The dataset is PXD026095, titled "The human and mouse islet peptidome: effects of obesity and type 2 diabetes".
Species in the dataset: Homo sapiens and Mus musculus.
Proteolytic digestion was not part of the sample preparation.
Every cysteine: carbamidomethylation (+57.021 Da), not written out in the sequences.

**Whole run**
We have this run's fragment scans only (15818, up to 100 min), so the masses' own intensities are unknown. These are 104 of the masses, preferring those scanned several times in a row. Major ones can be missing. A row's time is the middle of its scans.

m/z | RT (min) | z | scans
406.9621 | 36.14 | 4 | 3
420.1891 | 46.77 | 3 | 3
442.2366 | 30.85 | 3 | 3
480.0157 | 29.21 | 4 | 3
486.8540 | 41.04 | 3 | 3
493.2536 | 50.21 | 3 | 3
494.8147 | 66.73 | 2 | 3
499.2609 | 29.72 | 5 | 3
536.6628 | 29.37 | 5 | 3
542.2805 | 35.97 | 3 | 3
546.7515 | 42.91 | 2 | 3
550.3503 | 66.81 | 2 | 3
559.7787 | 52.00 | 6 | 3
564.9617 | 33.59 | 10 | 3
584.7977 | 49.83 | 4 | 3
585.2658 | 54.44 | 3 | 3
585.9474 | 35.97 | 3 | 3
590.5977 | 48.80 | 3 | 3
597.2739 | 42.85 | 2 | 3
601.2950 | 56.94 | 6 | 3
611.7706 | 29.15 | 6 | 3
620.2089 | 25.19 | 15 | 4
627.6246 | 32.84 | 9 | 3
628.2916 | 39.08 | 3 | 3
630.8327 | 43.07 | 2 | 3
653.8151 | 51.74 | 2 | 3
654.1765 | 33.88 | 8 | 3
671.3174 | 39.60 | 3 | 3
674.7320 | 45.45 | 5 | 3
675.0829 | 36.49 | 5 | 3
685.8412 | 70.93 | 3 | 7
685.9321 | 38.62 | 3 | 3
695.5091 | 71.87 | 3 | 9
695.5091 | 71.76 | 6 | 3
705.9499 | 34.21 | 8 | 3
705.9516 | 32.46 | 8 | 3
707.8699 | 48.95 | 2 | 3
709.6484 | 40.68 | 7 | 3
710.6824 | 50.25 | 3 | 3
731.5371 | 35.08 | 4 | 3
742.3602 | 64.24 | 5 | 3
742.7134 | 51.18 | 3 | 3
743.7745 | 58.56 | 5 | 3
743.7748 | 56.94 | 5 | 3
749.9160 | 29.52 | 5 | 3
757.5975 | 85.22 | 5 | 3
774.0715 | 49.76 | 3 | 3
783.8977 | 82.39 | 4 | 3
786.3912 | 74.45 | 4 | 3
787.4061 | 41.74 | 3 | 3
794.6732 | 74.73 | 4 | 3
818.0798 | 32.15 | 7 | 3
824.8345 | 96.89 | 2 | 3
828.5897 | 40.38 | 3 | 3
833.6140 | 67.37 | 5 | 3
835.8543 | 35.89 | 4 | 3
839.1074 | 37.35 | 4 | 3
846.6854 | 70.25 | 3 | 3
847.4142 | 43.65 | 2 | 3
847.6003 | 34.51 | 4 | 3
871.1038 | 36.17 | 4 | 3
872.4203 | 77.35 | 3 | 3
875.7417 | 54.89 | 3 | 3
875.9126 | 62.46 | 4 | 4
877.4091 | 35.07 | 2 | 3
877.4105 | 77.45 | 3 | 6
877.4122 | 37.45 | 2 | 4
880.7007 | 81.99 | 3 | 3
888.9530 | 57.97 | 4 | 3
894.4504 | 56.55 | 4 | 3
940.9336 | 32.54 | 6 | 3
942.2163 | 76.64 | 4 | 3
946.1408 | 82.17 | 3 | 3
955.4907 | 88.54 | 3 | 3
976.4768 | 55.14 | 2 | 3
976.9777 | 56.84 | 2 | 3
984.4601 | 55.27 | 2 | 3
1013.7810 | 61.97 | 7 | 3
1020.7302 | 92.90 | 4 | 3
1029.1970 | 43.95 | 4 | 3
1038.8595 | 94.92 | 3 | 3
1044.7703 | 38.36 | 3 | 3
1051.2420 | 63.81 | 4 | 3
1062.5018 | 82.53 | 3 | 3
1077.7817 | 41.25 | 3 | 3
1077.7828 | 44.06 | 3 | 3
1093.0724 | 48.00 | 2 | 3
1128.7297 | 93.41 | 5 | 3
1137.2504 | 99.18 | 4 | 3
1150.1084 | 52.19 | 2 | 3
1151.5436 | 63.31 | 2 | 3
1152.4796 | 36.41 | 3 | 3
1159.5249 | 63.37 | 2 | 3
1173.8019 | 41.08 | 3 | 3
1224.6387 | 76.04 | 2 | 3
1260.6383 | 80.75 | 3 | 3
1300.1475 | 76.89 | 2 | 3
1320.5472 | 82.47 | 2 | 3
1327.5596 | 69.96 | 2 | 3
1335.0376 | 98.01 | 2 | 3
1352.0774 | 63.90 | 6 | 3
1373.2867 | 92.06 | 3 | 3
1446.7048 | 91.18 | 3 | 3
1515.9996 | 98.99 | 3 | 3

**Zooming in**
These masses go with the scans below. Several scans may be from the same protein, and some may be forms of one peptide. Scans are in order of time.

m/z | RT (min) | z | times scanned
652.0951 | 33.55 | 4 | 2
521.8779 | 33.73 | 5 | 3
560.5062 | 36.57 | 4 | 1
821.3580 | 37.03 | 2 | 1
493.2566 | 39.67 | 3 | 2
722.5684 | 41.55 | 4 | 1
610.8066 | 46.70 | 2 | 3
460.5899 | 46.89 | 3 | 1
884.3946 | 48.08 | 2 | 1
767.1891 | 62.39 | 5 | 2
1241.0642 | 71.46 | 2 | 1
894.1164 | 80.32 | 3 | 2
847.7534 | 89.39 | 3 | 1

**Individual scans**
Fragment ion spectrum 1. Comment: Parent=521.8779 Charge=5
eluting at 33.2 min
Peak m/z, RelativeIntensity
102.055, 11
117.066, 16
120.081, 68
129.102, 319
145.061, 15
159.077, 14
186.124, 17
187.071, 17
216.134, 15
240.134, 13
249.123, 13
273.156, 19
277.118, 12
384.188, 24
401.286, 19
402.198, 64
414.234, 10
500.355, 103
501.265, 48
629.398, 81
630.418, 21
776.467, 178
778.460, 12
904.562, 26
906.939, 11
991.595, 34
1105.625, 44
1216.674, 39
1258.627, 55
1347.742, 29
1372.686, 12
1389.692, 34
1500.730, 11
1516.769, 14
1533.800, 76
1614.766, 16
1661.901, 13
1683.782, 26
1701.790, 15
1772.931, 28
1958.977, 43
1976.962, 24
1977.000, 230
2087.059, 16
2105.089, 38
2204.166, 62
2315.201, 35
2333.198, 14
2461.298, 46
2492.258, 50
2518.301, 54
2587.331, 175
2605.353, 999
Fragment ions: {"102.055": "immonium E", "117.066": "a2", "120.081": "immonium F", "145.061": "b2", "159.077": "GE-CO internal", "186.124": "GK internal", "187.071": "GE internal", "216.134": "SK internal", "249.123": "FE-CO internal", "273.156": "b3", "277.118": "FE internal", "384.188": "b4-H2O", "401.286": "y3", "402.198": "b4", "414.234": "GKEV internal", "500.355": "y4", "501.265": "b5", "629.398": "y5", "776.467": "y6", "904.562": "y7", "906.939": "b17-NH3^2", "991.595": "y8", "1105.625": "y9", "1216.674": "y10-NH3", "1258.627": "b12", "1347.742": "y11", "1500.730": "b14", "1516.769": "y13-NH3", "1533.800": "y13", "1614.766": "b15", "1661.901": "y14", "1683.782": "b16-H2O", "1701.790": "b16", "1772.931": "y15-H2O", "1958.977": "b18-H2O", "1976.962": "b18", "1977.000": "y17", "2105.089": "y18", "2204.166": "y19", "2315.201": "y20-H2O", "2333.198": "y20", "2461.298": "y21", "2518.301": "y22", "2605.353": "precursor"}
First choice: SGKEVKGEEKGENQNSKFEVRLL, secure
From: Secretogranin-1 (Chgb, P16014, Mus musculus)

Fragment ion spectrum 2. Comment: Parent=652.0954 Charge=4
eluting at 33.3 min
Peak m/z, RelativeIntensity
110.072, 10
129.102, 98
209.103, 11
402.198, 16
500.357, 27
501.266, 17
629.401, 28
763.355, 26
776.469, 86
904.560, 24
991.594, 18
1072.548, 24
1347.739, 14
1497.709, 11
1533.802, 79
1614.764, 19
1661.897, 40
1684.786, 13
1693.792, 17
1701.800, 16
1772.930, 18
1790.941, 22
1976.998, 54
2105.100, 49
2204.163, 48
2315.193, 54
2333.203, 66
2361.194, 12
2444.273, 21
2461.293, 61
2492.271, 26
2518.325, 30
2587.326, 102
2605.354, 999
The same neutral mass as scan 1, at another charge and at about the same time. The peaks in common include that scan's y11, y13, y14, y18, y19, y20, y21 and y22.
Fragment ions: {"402.198": "b4", "500.357": "y4", "501.266": "b5", "629.401": "y5", "776.469": "y6", "904.560": "y7", "991.594": "y8", "1347.739": "y11", "1533.802": "y13", "1614.764": "b15", "1661.897": "y14", "1684.786": "b16-NH3", "1701.800": "b16", "1772.930": "y15-H2O", "1790.941": "y15", "2105.100": "y18", "2204.163": "y19", "2315.193": "y20-H2O", "2333.203": "y20", "2361.194": "b21", "2444.273": "y21-NH3", "2461.293": "y21", "2518.325": "y22", "2605.354": "precursor"}
First choice: SGKEVKGEEKGENQNSKFEVRLL, secure
From: Secretogranin-1 (Chgb, P16014, Mus musculus)

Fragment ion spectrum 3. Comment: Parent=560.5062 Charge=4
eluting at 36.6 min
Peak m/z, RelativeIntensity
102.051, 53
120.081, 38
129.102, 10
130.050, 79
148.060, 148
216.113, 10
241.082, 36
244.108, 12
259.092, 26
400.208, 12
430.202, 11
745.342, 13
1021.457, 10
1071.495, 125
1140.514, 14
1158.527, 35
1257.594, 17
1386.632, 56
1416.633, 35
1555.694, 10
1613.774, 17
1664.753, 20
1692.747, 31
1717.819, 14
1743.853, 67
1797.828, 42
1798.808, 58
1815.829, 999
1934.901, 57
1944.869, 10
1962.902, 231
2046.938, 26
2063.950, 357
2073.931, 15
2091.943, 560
Fragment ions: {"120.081": "immonium F", "130.050": "y1-H2O", "148.060": "y1", "216.113": "a2", "244.108": "b2", "259.092": "y2-H2O", "400.208": "b3", "430.202": "ARSD internal", "1071.495": "b9", "1140.514": "b10-H2O", "1158.527": "b10", "1257.594": "b11", "1386.632": "b12", "1613.774": "b14", "1797.828": "b16-H2O", "1798.808": "b16-NH3", "1815.829": "b16", "1934.901": "a17", "1962.902": "b17", "2063.950": "a18", "2073.931": "b18-H2O", "2091.943": "b18"}
First choice: GWRPSSREDSVEARSDFEE, secure
From: Chromogranin-A (Chga, P26339, Mus musculus)

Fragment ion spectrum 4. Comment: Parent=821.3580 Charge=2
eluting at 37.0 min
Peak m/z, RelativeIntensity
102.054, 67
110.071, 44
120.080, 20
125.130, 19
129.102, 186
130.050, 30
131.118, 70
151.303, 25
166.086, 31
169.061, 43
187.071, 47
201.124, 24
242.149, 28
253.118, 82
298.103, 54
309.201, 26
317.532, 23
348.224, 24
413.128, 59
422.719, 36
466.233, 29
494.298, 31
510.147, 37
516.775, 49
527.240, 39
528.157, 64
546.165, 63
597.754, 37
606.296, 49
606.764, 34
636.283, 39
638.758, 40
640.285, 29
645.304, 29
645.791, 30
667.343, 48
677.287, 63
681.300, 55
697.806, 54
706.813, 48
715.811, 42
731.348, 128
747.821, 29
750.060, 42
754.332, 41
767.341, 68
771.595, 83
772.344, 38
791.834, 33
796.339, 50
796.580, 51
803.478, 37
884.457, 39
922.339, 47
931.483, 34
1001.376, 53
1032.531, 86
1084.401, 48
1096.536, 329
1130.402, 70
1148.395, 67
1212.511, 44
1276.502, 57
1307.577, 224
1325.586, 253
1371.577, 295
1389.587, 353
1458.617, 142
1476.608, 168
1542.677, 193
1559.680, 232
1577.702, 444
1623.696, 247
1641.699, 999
Fragment ions: {"102.054": "a1", "120.080": "immonium F", "166.086": "y1", "169.061": "b2-H2O", "187.071": "b2", "253.118": "y2", "298.103": "b3-H2O", "413.128": "b4-H2O", "494.298": "y4", "528.157": "b5-H2O", "546.165": "b5", "606.296": "y10^2", "638.758": "b11^2", "731.348": "PDRSM[Oxidation]K internal", "747.821": "y13-H2O^2", "884.457": "y7", "1001.376": "b9", "1096.536": "y9", "1130.402": "b10-H2O", "1148.395": "b10", "1212.511": "b11-CH4SO", "1276.502": "b11", "1325.586": "b12-CH4SO", "1371.577": "b12-H2O", "1389.587": "b12", "1458.617": "b13-H2O", "1476.608": "b13", "1641.699": "precursor"}
First choice: EGEDDPDRSM[Oxidation]KLSF, secure
From: Chromogranin-A (Chga, P26339, Mus musculus)

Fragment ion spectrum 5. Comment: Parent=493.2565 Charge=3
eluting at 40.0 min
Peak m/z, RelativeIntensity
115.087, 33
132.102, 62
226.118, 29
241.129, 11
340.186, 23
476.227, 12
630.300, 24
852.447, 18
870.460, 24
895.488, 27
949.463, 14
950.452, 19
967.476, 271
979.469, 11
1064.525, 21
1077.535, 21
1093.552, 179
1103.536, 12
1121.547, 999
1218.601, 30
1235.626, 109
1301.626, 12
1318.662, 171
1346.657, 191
Fragment ions: {"132.102": "y1", "226.118": "PQ internal", "241.129": "b2-NH3", "340.186": "y3-NH3", "476.227": "GFRD internal", "852.447": "b7", "949.463": "b8-H2O", "950.452": "b8-NH3", "967.476": "b8", "1064.525": "b9", "1093.552": "a10", "1103.536": "b10-H2O", "1121.547": "b10", "1218.601": "b11", "1318.662": "a12", "1346.657": "b12"}
First choice: TRAYGFRDPGPQL, secure
From: Chromogranin-A (Chga, P26339, Mus musculus)

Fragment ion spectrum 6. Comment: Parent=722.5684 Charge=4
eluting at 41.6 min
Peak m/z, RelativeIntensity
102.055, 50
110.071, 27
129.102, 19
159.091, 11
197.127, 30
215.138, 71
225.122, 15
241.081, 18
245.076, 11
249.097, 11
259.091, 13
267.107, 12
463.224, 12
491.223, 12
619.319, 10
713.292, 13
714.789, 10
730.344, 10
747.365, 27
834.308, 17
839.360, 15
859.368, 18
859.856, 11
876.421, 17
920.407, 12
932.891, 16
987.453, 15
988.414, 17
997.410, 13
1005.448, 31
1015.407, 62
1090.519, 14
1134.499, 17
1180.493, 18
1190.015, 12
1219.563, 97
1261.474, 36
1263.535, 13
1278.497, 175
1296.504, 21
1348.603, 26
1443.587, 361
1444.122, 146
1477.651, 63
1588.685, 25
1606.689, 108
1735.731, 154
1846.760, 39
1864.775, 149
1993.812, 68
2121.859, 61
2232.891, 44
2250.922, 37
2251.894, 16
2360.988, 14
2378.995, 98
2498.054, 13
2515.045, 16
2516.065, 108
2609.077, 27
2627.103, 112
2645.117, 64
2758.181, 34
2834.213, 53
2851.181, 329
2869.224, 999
Fragment ions: {"102.055": "a1", "110.071": "immonium H", "159.091": "immonium W", "215.138": "a2", "225.122": "b2-H2O", "241.081": "EE-H2O internal", "245.076": "y2-H2O", "249.097": "EH-H2O internal", "259.091": "EE internal", "267.107": "EH internal", "491.223": "b4-H2O", "619.319": "b5-H2O", "747.365": "b6-H2O", "839.360": "y19^3", "859.368": "y13-H2O^2", "859.856": "y13-NH3^2", "876.421": "b7-H2O", "932.891": "y14^2", "988.414": "y15-H2O^2", "997.410": "y15^2", "1005.448": "b8-H2O", "1090.519": "y8", "1134.499": "b9-H2O", "1190.015": "y18^2", "1219.563": "y9", "1263.535": "b10-H2O", "1348.603": "y10", "1444.122": "precursor^2", "1477.651": "y11", "1588.685": "y12-H2O", "1606.689": "y12", "1735.731": "y13", "1846.760": "y14-H2O", "1864.775": "y14", "1993.812": "y15", "2232.891": "y17-H2O", "2250.922": "y17", "2360.988": "y18-H2O", "2378.995": "y18", "2498.054": "y19-H2O", "2516.065": "y19", "2627.103": "y20-H2O", "2645.117": "y20", "2758.181": "y21"}
First choice: ELEHKQEEEEEEEERLSREWED, secure
From: Chromogranin-A (Chga, P26339, Mus musculus)

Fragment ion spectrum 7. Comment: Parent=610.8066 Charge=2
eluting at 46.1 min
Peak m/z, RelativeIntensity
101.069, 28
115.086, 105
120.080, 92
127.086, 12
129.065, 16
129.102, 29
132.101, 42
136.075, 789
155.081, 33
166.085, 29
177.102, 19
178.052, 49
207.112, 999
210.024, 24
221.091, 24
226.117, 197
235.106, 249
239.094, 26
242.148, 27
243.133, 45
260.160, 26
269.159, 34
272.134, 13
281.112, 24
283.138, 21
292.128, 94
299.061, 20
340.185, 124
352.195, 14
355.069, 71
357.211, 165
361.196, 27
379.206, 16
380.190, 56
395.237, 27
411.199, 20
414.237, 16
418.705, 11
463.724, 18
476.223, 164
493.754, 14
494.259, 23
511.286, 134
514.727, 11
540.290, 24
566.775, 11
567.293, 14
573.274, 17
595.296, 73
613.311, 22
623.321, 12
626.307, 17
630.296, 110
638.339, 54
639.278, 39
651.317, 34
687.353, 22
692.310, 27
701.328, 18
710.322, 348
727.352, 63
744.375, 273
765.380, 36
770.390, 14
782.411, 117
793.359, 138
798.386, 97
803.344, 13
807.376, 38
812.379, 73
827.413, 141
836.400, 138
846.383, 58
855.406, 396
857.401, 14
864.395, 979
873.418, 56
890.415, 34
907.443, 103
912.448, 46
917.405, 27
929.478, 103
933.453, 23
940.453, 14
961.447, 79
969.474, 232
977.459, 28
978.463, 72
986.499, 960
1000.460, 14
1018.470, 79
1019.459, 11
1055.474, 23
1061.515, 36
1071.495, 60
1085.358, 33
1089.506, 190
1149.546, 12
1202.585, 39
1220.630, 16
Against scan 5, the neutral mass is about 257.15 Da lighter. The peaks in common include that scan's y1. Shifted by that mass: that scan's b7 to 595.296 (b5 here), b8 to 710.322 (b6 here), b9 to 807.376 (b7 here), b10 to 864.395 (b8 here), b11 to 961.447 (b9 here).
Fragment ions: {"101.069": "immonium Q", "120.080": "immonium F", "127.086": "PG-CO internal", "132.101": "y1", "136.075": "immonium Y", "155.081": "PG internal", "207.112": "a2", "221.091": "YG internal", "226.117": "PQ internal", "235.106": "b2", "242.148": "y2-H2O", "243.133": "y2-NH3", "260.160": "y2", "272.134": "RD internal", "283.138": "GPQ internal", "292.128": "b3", "340.185": "y3-NH3", "357.211": "y3", "361.196": "GFR internal", "380.190": "PGPQ internal", "414.237": "y4", "476.223": "GFRD internal", "493.754": "y9^2", "494.259": "y5-NH3", "511.286": "y5", "566.775": "y10-NH3^2", "595.296": "b5", "626.307": "y6", "692.310": "b6-H2O", "710.322": "b6", "765.380": "y7-NH3", "782.411": "y7", "807.376": "b7", "836.400": "a8", "846.383": "b8-H2O", "864.395": "b8", "912.448": "y8-NH3", "929.478": "y8", "933.453": "a9", "961.447": "b9", "969.474": "y9-NH3", "986.499": "y9", "1061.515": "a10", "1071.495": "b10-H2O", "1089.506": "b10"}
First choice: AYGFRDPGPQL, secure
From: Chromogranin-A (Chga, P26339, Mus musculus)

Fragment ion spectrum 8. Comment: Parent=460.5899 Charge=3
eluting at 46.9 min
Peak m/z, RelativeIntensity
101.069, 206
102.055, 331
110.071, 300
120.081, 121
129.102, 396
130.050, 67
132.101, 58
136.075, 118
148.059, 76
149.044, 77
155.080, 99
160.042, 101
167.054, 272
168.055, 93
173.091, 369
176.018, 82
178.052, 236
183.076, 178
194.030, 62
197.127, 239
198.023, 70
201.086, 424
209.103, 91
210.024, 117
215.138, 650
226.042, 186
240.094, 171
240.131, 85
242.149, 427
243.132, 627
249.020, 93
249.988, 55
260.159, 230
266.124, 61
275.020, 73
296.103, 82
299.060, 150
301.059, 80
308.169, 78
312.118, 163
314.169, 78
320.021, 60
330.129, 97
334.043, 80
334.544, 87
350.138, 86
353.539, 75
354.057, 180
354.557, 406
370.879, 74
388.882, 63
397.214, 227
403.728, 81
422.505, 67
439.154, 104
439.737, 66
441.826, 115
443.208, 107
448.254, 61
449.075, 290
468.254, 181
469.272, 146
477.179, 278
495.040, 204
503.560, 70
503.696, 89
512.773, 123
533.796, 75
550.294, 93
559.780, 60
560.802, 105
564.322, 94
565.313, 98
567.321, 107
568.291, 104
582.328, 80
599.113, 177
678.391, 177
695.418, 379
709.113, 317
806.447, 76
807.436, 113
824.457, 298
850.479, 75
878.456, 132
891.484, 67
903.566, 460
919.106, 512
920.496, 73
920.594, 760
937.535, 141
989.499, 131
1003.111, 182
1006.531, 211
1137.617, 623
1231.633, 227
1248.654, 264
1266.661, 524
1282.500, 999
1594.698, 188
Fragment ions: {"101.069": "immonium Q", "102.055": "immonium E", "110.071": "immonium H", "132.101": "y1", "215.138": "a2", "242.149": "y2-H2O", "243.132": "b2", "260.159": "y2", "308.169": "VAH internal", "312.118": "EAE-H2O internal", "314.169": "b3", "330.129": "EAE internal", "397.214": "y3", "403.728": "y7-H2O^2", "443.208": "b4", "468.254": "y4", "469.272": "y8^2", "533.796": "y9^2", "550.294": "y5-NH3", "560.802": "b10^2", "567.321": "y5", "678.391": "y6-NH3", "695.418": "y6", "806.447": "y7-H2O", "807.436": "y7-NH3", "824.457": "y7", "937.535": "y8", "1137.617": "y10", "1231.633": "b11-NH3", "1248.654": "b11", "1266.661": "y11"}
First choice: IEAELEKVAHQL, secure
From: Chromogranin-A (Chga, P26339, Mus musculus)

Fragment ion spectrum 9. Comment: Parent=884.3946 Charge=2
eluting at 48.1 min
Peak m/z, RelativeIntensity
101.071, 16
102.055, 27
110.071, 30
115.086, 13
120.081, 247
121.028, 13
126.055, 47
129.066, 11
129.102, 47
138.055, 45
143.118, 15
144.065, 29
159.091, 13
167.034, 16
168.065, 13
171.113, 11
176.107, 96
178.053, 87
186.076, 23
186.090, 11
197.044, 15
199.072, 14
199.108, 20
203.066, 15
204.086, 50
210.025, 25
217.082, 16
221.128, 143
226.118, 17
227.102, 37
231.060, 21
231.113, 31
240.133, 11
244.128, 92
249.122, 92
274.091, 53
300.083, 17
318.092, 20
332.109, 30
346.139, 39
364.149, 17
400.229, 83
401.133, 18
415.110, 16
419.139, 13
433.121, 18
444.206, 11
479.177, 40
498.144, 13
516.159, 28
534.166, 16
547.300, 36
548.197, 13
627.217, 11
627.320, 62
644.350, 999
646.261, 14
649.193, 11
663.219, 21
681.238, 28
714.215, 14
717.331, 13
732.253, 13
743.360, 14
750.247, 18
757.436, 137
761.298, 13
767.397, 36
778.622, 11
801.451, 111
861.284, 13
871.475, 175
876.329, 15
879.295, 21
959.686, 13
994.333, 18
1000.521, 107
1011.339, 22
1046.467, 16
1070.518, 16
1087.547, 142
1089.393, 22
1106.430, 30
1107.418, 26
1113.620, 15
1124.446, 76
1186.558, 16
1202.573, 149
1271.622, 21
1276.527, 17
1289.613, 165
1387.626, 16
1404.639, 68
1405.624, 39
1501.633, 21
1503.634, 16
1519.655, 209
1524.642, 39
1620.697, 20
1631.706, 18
Fragment ions: {"102.055": "immonium E", "120.081": "immonium F", "129.066": "y1-H2O", "199.072": "TD-H2O internal", "203.066": "DS internal", "217.082": "TD internal", "221.128": "a2", "226.118": "y2-H2O", "231.060": "DD internal", "231.113": "b2-H2O", "244.128": "y2", "249.122": "b2", "300.083": "DDS-H2O internal", "318.092": "DDS internal", "332.109": "TDD internal", "346.139": "b3-H2O", "364.149": "b3", "400.229": "y3", "419.139": "TDDS internal", "433.121": "DDSD internal", "444.206": "SENL internal", "479.177": "b4", "547.300": "y4", "548.197": "b5-H2O", "627.320": "y5-NH3", "644.350": "y5", "663.219": "b6-H2O", "681.238": "b6", "750.247": "b7-H2O", "757.436": "y6", "871.475": "y7", "879.295": "b8-H2O", "994.333": "b9-NH3", "1000.521": "y8", "1011.339": "b9", "1070.518": "y9-NH3", "1087.547": "y9", "1106.430": "b10-H2O", "1107.418": "b10-NH3", "1124.446": "b10", "1202.573": "y10", "1289.613": "y11", "1387.626": "y12-NH3", "1404.639": "y12", "1501.633": "y13-H2O", "1519.655": "y13", "1524.642": "b13", "1620.697": "y14"}
First choice: FTDDSDSENLPFRPE-[Amidated], secure
From: Peptide YY (Pyy, Q9EPS2, Mus musculus)

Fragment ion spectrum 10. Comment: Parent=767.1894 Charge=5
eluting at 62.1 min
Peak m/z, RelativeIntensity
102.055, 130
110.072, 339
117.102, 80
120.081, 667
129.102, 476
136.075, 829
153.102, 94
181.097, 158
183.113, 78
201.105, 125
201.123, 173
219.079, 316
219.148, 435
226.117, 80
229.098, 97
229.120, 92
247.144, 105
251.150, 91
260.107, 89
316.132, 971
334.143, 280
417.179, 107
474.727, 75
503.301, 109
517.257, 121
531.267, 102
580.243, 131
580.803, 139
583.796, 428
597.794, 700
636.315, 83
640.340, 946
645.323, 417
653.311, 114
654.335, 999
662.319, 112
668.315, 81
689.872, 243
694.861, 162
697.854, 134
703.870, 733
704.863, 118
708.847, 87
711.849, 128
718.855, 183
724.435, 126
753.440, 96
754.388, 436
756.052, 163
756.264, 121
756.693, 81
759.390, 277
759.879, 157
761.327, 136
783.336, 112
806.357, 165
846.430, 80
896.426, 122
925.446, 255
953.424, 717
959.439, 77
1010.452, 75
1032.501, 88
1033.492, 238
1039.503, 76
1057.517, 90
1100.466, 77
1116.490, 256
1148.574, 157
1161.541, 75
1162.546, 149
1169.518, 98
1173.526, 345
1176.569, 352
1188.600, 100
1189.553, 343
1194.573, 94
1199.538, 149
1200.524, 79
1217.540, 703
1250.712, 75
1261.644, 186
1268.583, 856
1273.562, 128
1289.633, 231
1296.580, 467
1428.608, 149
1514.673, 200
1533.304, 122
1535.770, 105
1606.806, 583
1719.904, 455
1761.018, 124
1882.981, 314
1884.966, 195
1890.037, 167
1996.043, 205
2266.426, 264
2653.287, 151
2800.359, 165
Fragment ions: no assignments
First choice: not identified

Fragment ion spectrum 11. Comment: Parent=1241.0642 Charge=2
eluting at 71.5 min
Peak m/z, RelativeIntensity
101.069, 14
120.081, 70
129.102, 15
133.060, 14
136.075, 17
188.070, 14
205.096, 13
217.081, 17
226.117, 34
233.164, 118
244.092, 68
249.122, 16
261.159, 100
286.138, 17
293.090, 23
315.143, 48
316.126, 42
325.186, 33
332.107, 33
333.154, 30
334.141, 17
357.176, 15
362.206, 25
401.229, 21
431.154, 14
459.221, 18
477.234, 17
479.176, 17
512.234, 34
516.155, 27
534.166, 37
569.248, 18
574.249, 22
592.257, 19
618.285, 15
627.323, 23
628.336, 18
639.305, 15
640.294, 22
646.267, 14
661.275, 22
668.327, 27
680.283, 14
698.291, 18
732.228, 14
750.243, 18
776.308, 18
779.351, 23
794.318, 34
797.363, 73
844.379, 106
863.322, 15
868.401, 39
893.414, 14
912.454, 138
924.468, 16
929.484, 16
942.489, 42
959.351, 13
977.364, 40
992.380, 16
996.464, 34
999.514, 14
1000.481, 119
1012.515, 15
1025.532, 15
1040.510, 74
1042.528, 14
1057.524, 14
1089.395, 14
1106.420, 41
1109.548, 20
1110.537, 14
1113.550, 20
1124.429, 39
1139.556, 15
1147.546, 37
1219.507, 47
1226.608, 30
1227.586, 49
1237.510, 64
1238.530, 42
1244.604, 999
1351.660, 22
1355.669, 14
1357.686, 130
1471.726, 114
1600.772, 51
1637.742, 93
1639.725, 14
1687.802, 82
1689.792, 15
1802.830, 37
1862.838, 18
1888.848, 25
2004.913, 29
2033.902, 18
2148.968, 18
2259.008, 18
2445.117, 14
Fragment ions: {"101.069": "immonium Q", "120.081": "immonium F", "205.096": "y1", "217.081": "TD internal", "233.164": "a2", "244.092": "EN internal", "249.122": "FT internal", "261.159": "b2", "286.138": "GLD internal", "315.143": "y2-H2O", "316.126": "y2-NH3", "325.186": "NLP internal", "332.107": "TDD internal", "333.154": "y2", "357.176": "ENL internal", "362.206": "b3", "401.229": "PFR internal", "431.154": "y3-NH3", "459.221": "b4-H2O", "477.234": "b4", "479.176": "FTDD internal", "512.234": "PEGLD internal", "574.249": "b5-H2O", "592.257": "b5", "618.285": "y5", "627.323": "PFRPE internal", "640.294": "PEGLDQ internal", "661.275": "b6-H2O", "776.308": "b7-H2O", "794.318": "b7", "844.379": "y7", "893.414": "y15-NH3^2", "992.380": "b9-H2O", "1000.481": "y8", "1106.420": "b10-H2O", "1124.429": "b10", "1147.546": "y9", "1219.507": "b11-H2O", "1227.586": "y10-NH3", "1237.510": "b11", "1244.604": "y10", "1357.686": "y11", "1471.726": "y12", "1600.772": "y13", "1637.742": "b14", "1687.802": "y14", "1802.830": "y15", "2148.968": "b19", "2259.008": "b20-H2O"}
First choice: LFTDDSDSENLPFRPEGLDQW, secure
From: Peptide YY (Pyy, Q9EPS2, Mus musculus)

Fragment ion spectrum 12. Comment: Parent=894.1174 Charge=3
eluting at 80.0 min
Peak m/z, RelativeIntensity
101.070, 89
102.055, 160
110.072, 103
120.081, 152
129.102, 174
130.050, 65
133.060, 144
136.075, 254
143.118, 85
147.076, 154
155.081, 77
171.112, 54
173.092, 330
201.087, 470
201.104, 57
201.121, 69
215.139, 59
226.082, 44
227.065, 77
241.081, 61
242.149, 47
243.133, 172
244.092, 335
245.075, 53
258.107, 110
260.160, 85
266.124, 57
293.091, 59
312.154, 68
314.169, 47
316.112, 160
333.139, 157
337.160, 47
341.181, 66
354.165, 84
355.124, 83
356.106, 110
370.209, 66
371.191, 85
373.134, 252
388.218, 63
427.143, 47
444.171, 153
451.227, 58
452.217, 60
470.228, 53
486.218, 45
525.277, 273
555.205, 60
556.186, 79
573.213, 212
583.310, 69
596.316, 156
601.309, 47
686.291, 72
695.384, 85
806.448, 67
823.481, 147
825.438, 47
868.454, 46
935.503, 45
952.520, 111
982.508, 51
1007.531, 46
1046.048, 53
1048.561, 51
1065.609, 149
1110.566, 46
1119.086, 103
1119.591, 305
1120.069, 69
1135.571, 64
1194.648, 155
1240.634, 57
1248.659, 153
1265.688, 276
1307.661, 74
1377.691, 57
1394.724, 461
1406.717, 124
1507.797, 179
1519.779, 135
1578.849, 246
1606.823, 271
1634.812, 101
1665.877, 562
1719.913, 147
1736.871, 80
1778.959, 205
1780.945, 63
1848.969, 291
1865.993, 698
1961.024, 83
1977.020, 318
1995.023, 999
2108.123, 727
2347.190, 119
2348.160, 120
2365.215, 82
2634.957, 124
Fragment ions: {"101.070": "immonium Q", "102.055": "immonium E", "110.072": "immonium H", "130.050": "y1-NH3", "143.118": "VA-CO internal", "147.076": "y1", "171.112": "VA internal", "173.092": "a2", "201.087": "b2", "227.065": "ED-H2O internal", "242.149": "y2-H2O", "243.133": "y2-NH3", "244.092": "DQ internal", "245.075": "ED internal", "258.107": "QE internal", "260.160": "y2", "266.124": "HQ internal", "314.169": "AIE internal", "316.112": "b3", "337.160": "AHQ internal", "355.124": "EDQ-H2O internal", "370.209": "y3-H2O", "371.191": "y3-NH3", "373.134": "EDQ internal", "388.218": "y3", "427.143": "b4-NH3", "444.171": "b4", "486.218": "DQEL internal", "525.277": "y4", "555.205": "b5-H2O", "556.186": "b5-NH3", "573.213": "b5", "596.316": "y5", "686.291": "b6", "695.384": "y6", "806.448": "y7-NH3", "823.481": "y7", "935.503": "y8-NH3", "952.520": "y8", "1046.048": "y19-NH3^2", "1065.609": "y9", "1110.566": "y20-NH3^2", "1119.086": "y20^2", "1194.648": "y10", "1240.634": "y22^2", "1248.659": "y11-NH3", "1265.688": "y11", "1377.691": "y12-NH3", "1394.724": "y12", "1507.797": "y13", "1578.849": "y14", "1665.877": "y15", "1778.959": "y16", "1848.969": "y17-NH3", "1865.993": "y17", "1977.020": "y18-H2O", "1995.023": "y18", "2108.123": "y19", "2347.190": "y21-H2O", "2365.215": "y21"}
First choice: AEDQELESLSAIEAELEKVAHQLQ, secure
From: Chromogranin-A (Chga, P26339, Mus musculus)

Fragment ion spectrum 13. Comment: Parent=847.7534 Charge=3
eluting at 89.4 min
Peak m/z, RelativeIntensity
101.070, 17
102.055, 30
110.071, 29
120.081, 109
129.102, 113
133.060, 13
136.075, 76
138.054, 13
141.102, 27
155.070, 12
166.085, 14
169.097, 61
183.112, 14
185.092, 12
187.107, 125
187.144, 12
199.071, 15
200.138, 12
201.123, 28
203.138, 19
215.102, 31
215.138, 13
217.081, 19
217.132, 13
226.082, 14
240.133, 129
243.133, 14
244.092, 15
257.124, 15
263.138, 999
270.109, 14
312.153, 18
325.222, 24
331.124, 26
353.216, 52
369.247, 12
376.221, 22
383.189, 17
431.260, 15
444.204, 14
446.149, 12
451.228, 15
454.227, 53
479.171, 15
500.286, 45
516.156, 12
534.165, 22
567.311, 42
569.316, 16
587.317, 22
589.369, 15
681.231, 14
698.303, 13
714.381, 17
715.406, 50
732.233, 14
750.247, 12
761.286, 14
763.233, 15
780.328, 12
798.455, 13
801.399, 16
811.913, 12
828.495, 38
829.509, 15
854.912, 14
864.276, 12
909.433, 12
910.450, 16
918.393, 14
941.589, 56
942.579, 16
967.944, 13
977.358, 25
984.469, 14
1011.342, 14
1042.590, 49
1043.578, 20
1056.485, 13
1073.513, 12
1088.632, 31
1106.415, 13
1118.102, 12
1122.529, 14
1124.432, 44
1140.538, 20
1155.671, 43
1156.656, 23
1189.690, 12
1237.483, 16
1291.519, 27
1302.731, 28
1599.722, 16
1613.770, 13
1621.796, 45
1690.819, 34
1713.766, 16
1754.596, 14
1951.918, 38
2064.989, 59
Fragment ions: {"102.055": "immonium E", "120.081": "immonium F", "141.102": "PA-CO internal", "166.085": "y1", "169.097": "PA internal", "187.107": "a2", "199.071": "TD-H2O internal", "215.102": "b2", "217.081": "TD internal", "226.082": "EN-H2O internal", "240.133": "PAA internal", "244.092": "EN internal", "263.138": "y2", "312.153": "b3", "331.124": "SEN internal", "353.216": "PAAL internal", "376.221": "y3", "383.189": "b4", "444.204": "SENL internal", "446.149": "DSEN internal", "454.227": "b5", "479.171": "FTDD internal", "500.286": "PAALF internal", "567.311": "b6", "587.317": "PAALFS internal", "714.381": "b7", "1042.590": "b10", "1155.671": "b11", "1302.731": "b12"}
First choice: DVPAALFSKLLFTDDSDSENLPF, secure
From: Peptide YY (Pyy, Q9EPS2, Mus musculus)

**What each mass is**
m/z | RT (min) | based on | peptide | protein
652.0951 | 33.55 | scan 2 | SGKEVKGEEKGENQNSKFEVRLL | Chgb
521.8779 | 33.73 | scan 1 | SGKEVKGEEKGENQNSKFEVRLL | Chgb
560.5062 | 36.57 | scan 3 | GWRPSSREDSVEARSDFEE | Chga
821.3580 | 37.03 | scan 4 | EGEDDPDRSM[Oxidation]KLSF | Chga
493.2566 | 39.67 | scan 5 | TRAYGFRDPGPQL | Chga
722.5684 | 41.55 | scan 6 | ELEHKQEEEEEEEERLSREWED | Chga
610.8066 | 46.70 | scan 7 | AYGFRDPGPQL | Chga
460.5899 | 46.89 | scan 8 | IEAELEKVAHQL | Chga
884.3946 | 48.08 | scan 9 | FTDDSDSENLPFRPE-[Amidated] | Pyy
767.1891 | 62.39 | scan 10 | unassigned | -
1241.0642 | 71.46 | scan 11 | LFTDDSDSENLPFRPEGLDQW | Pyy
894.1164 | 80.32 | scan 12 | AEDQELESLSAIEAELEKVAHQLQ | Chga
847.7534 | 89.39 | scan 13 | DVPAALFSKLLFTDDSDSENLPF | Pyy

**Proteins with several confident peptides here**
- Scans 3, 4, 5, 6, 7, 8 and 12: 7 peptides of Chromogranin-A (Chga, P26339, Mus musculus). These scans cover residues 334-355, 375-388, 390-402, 405-423 and 435-458 of its 463 residues.
- Scans 9, 11 and 13: 3 peptides of Peptide YY (Pyy, Q9EPS2, Mus musculus). These scans cover residues 68-98 of its 98 residues.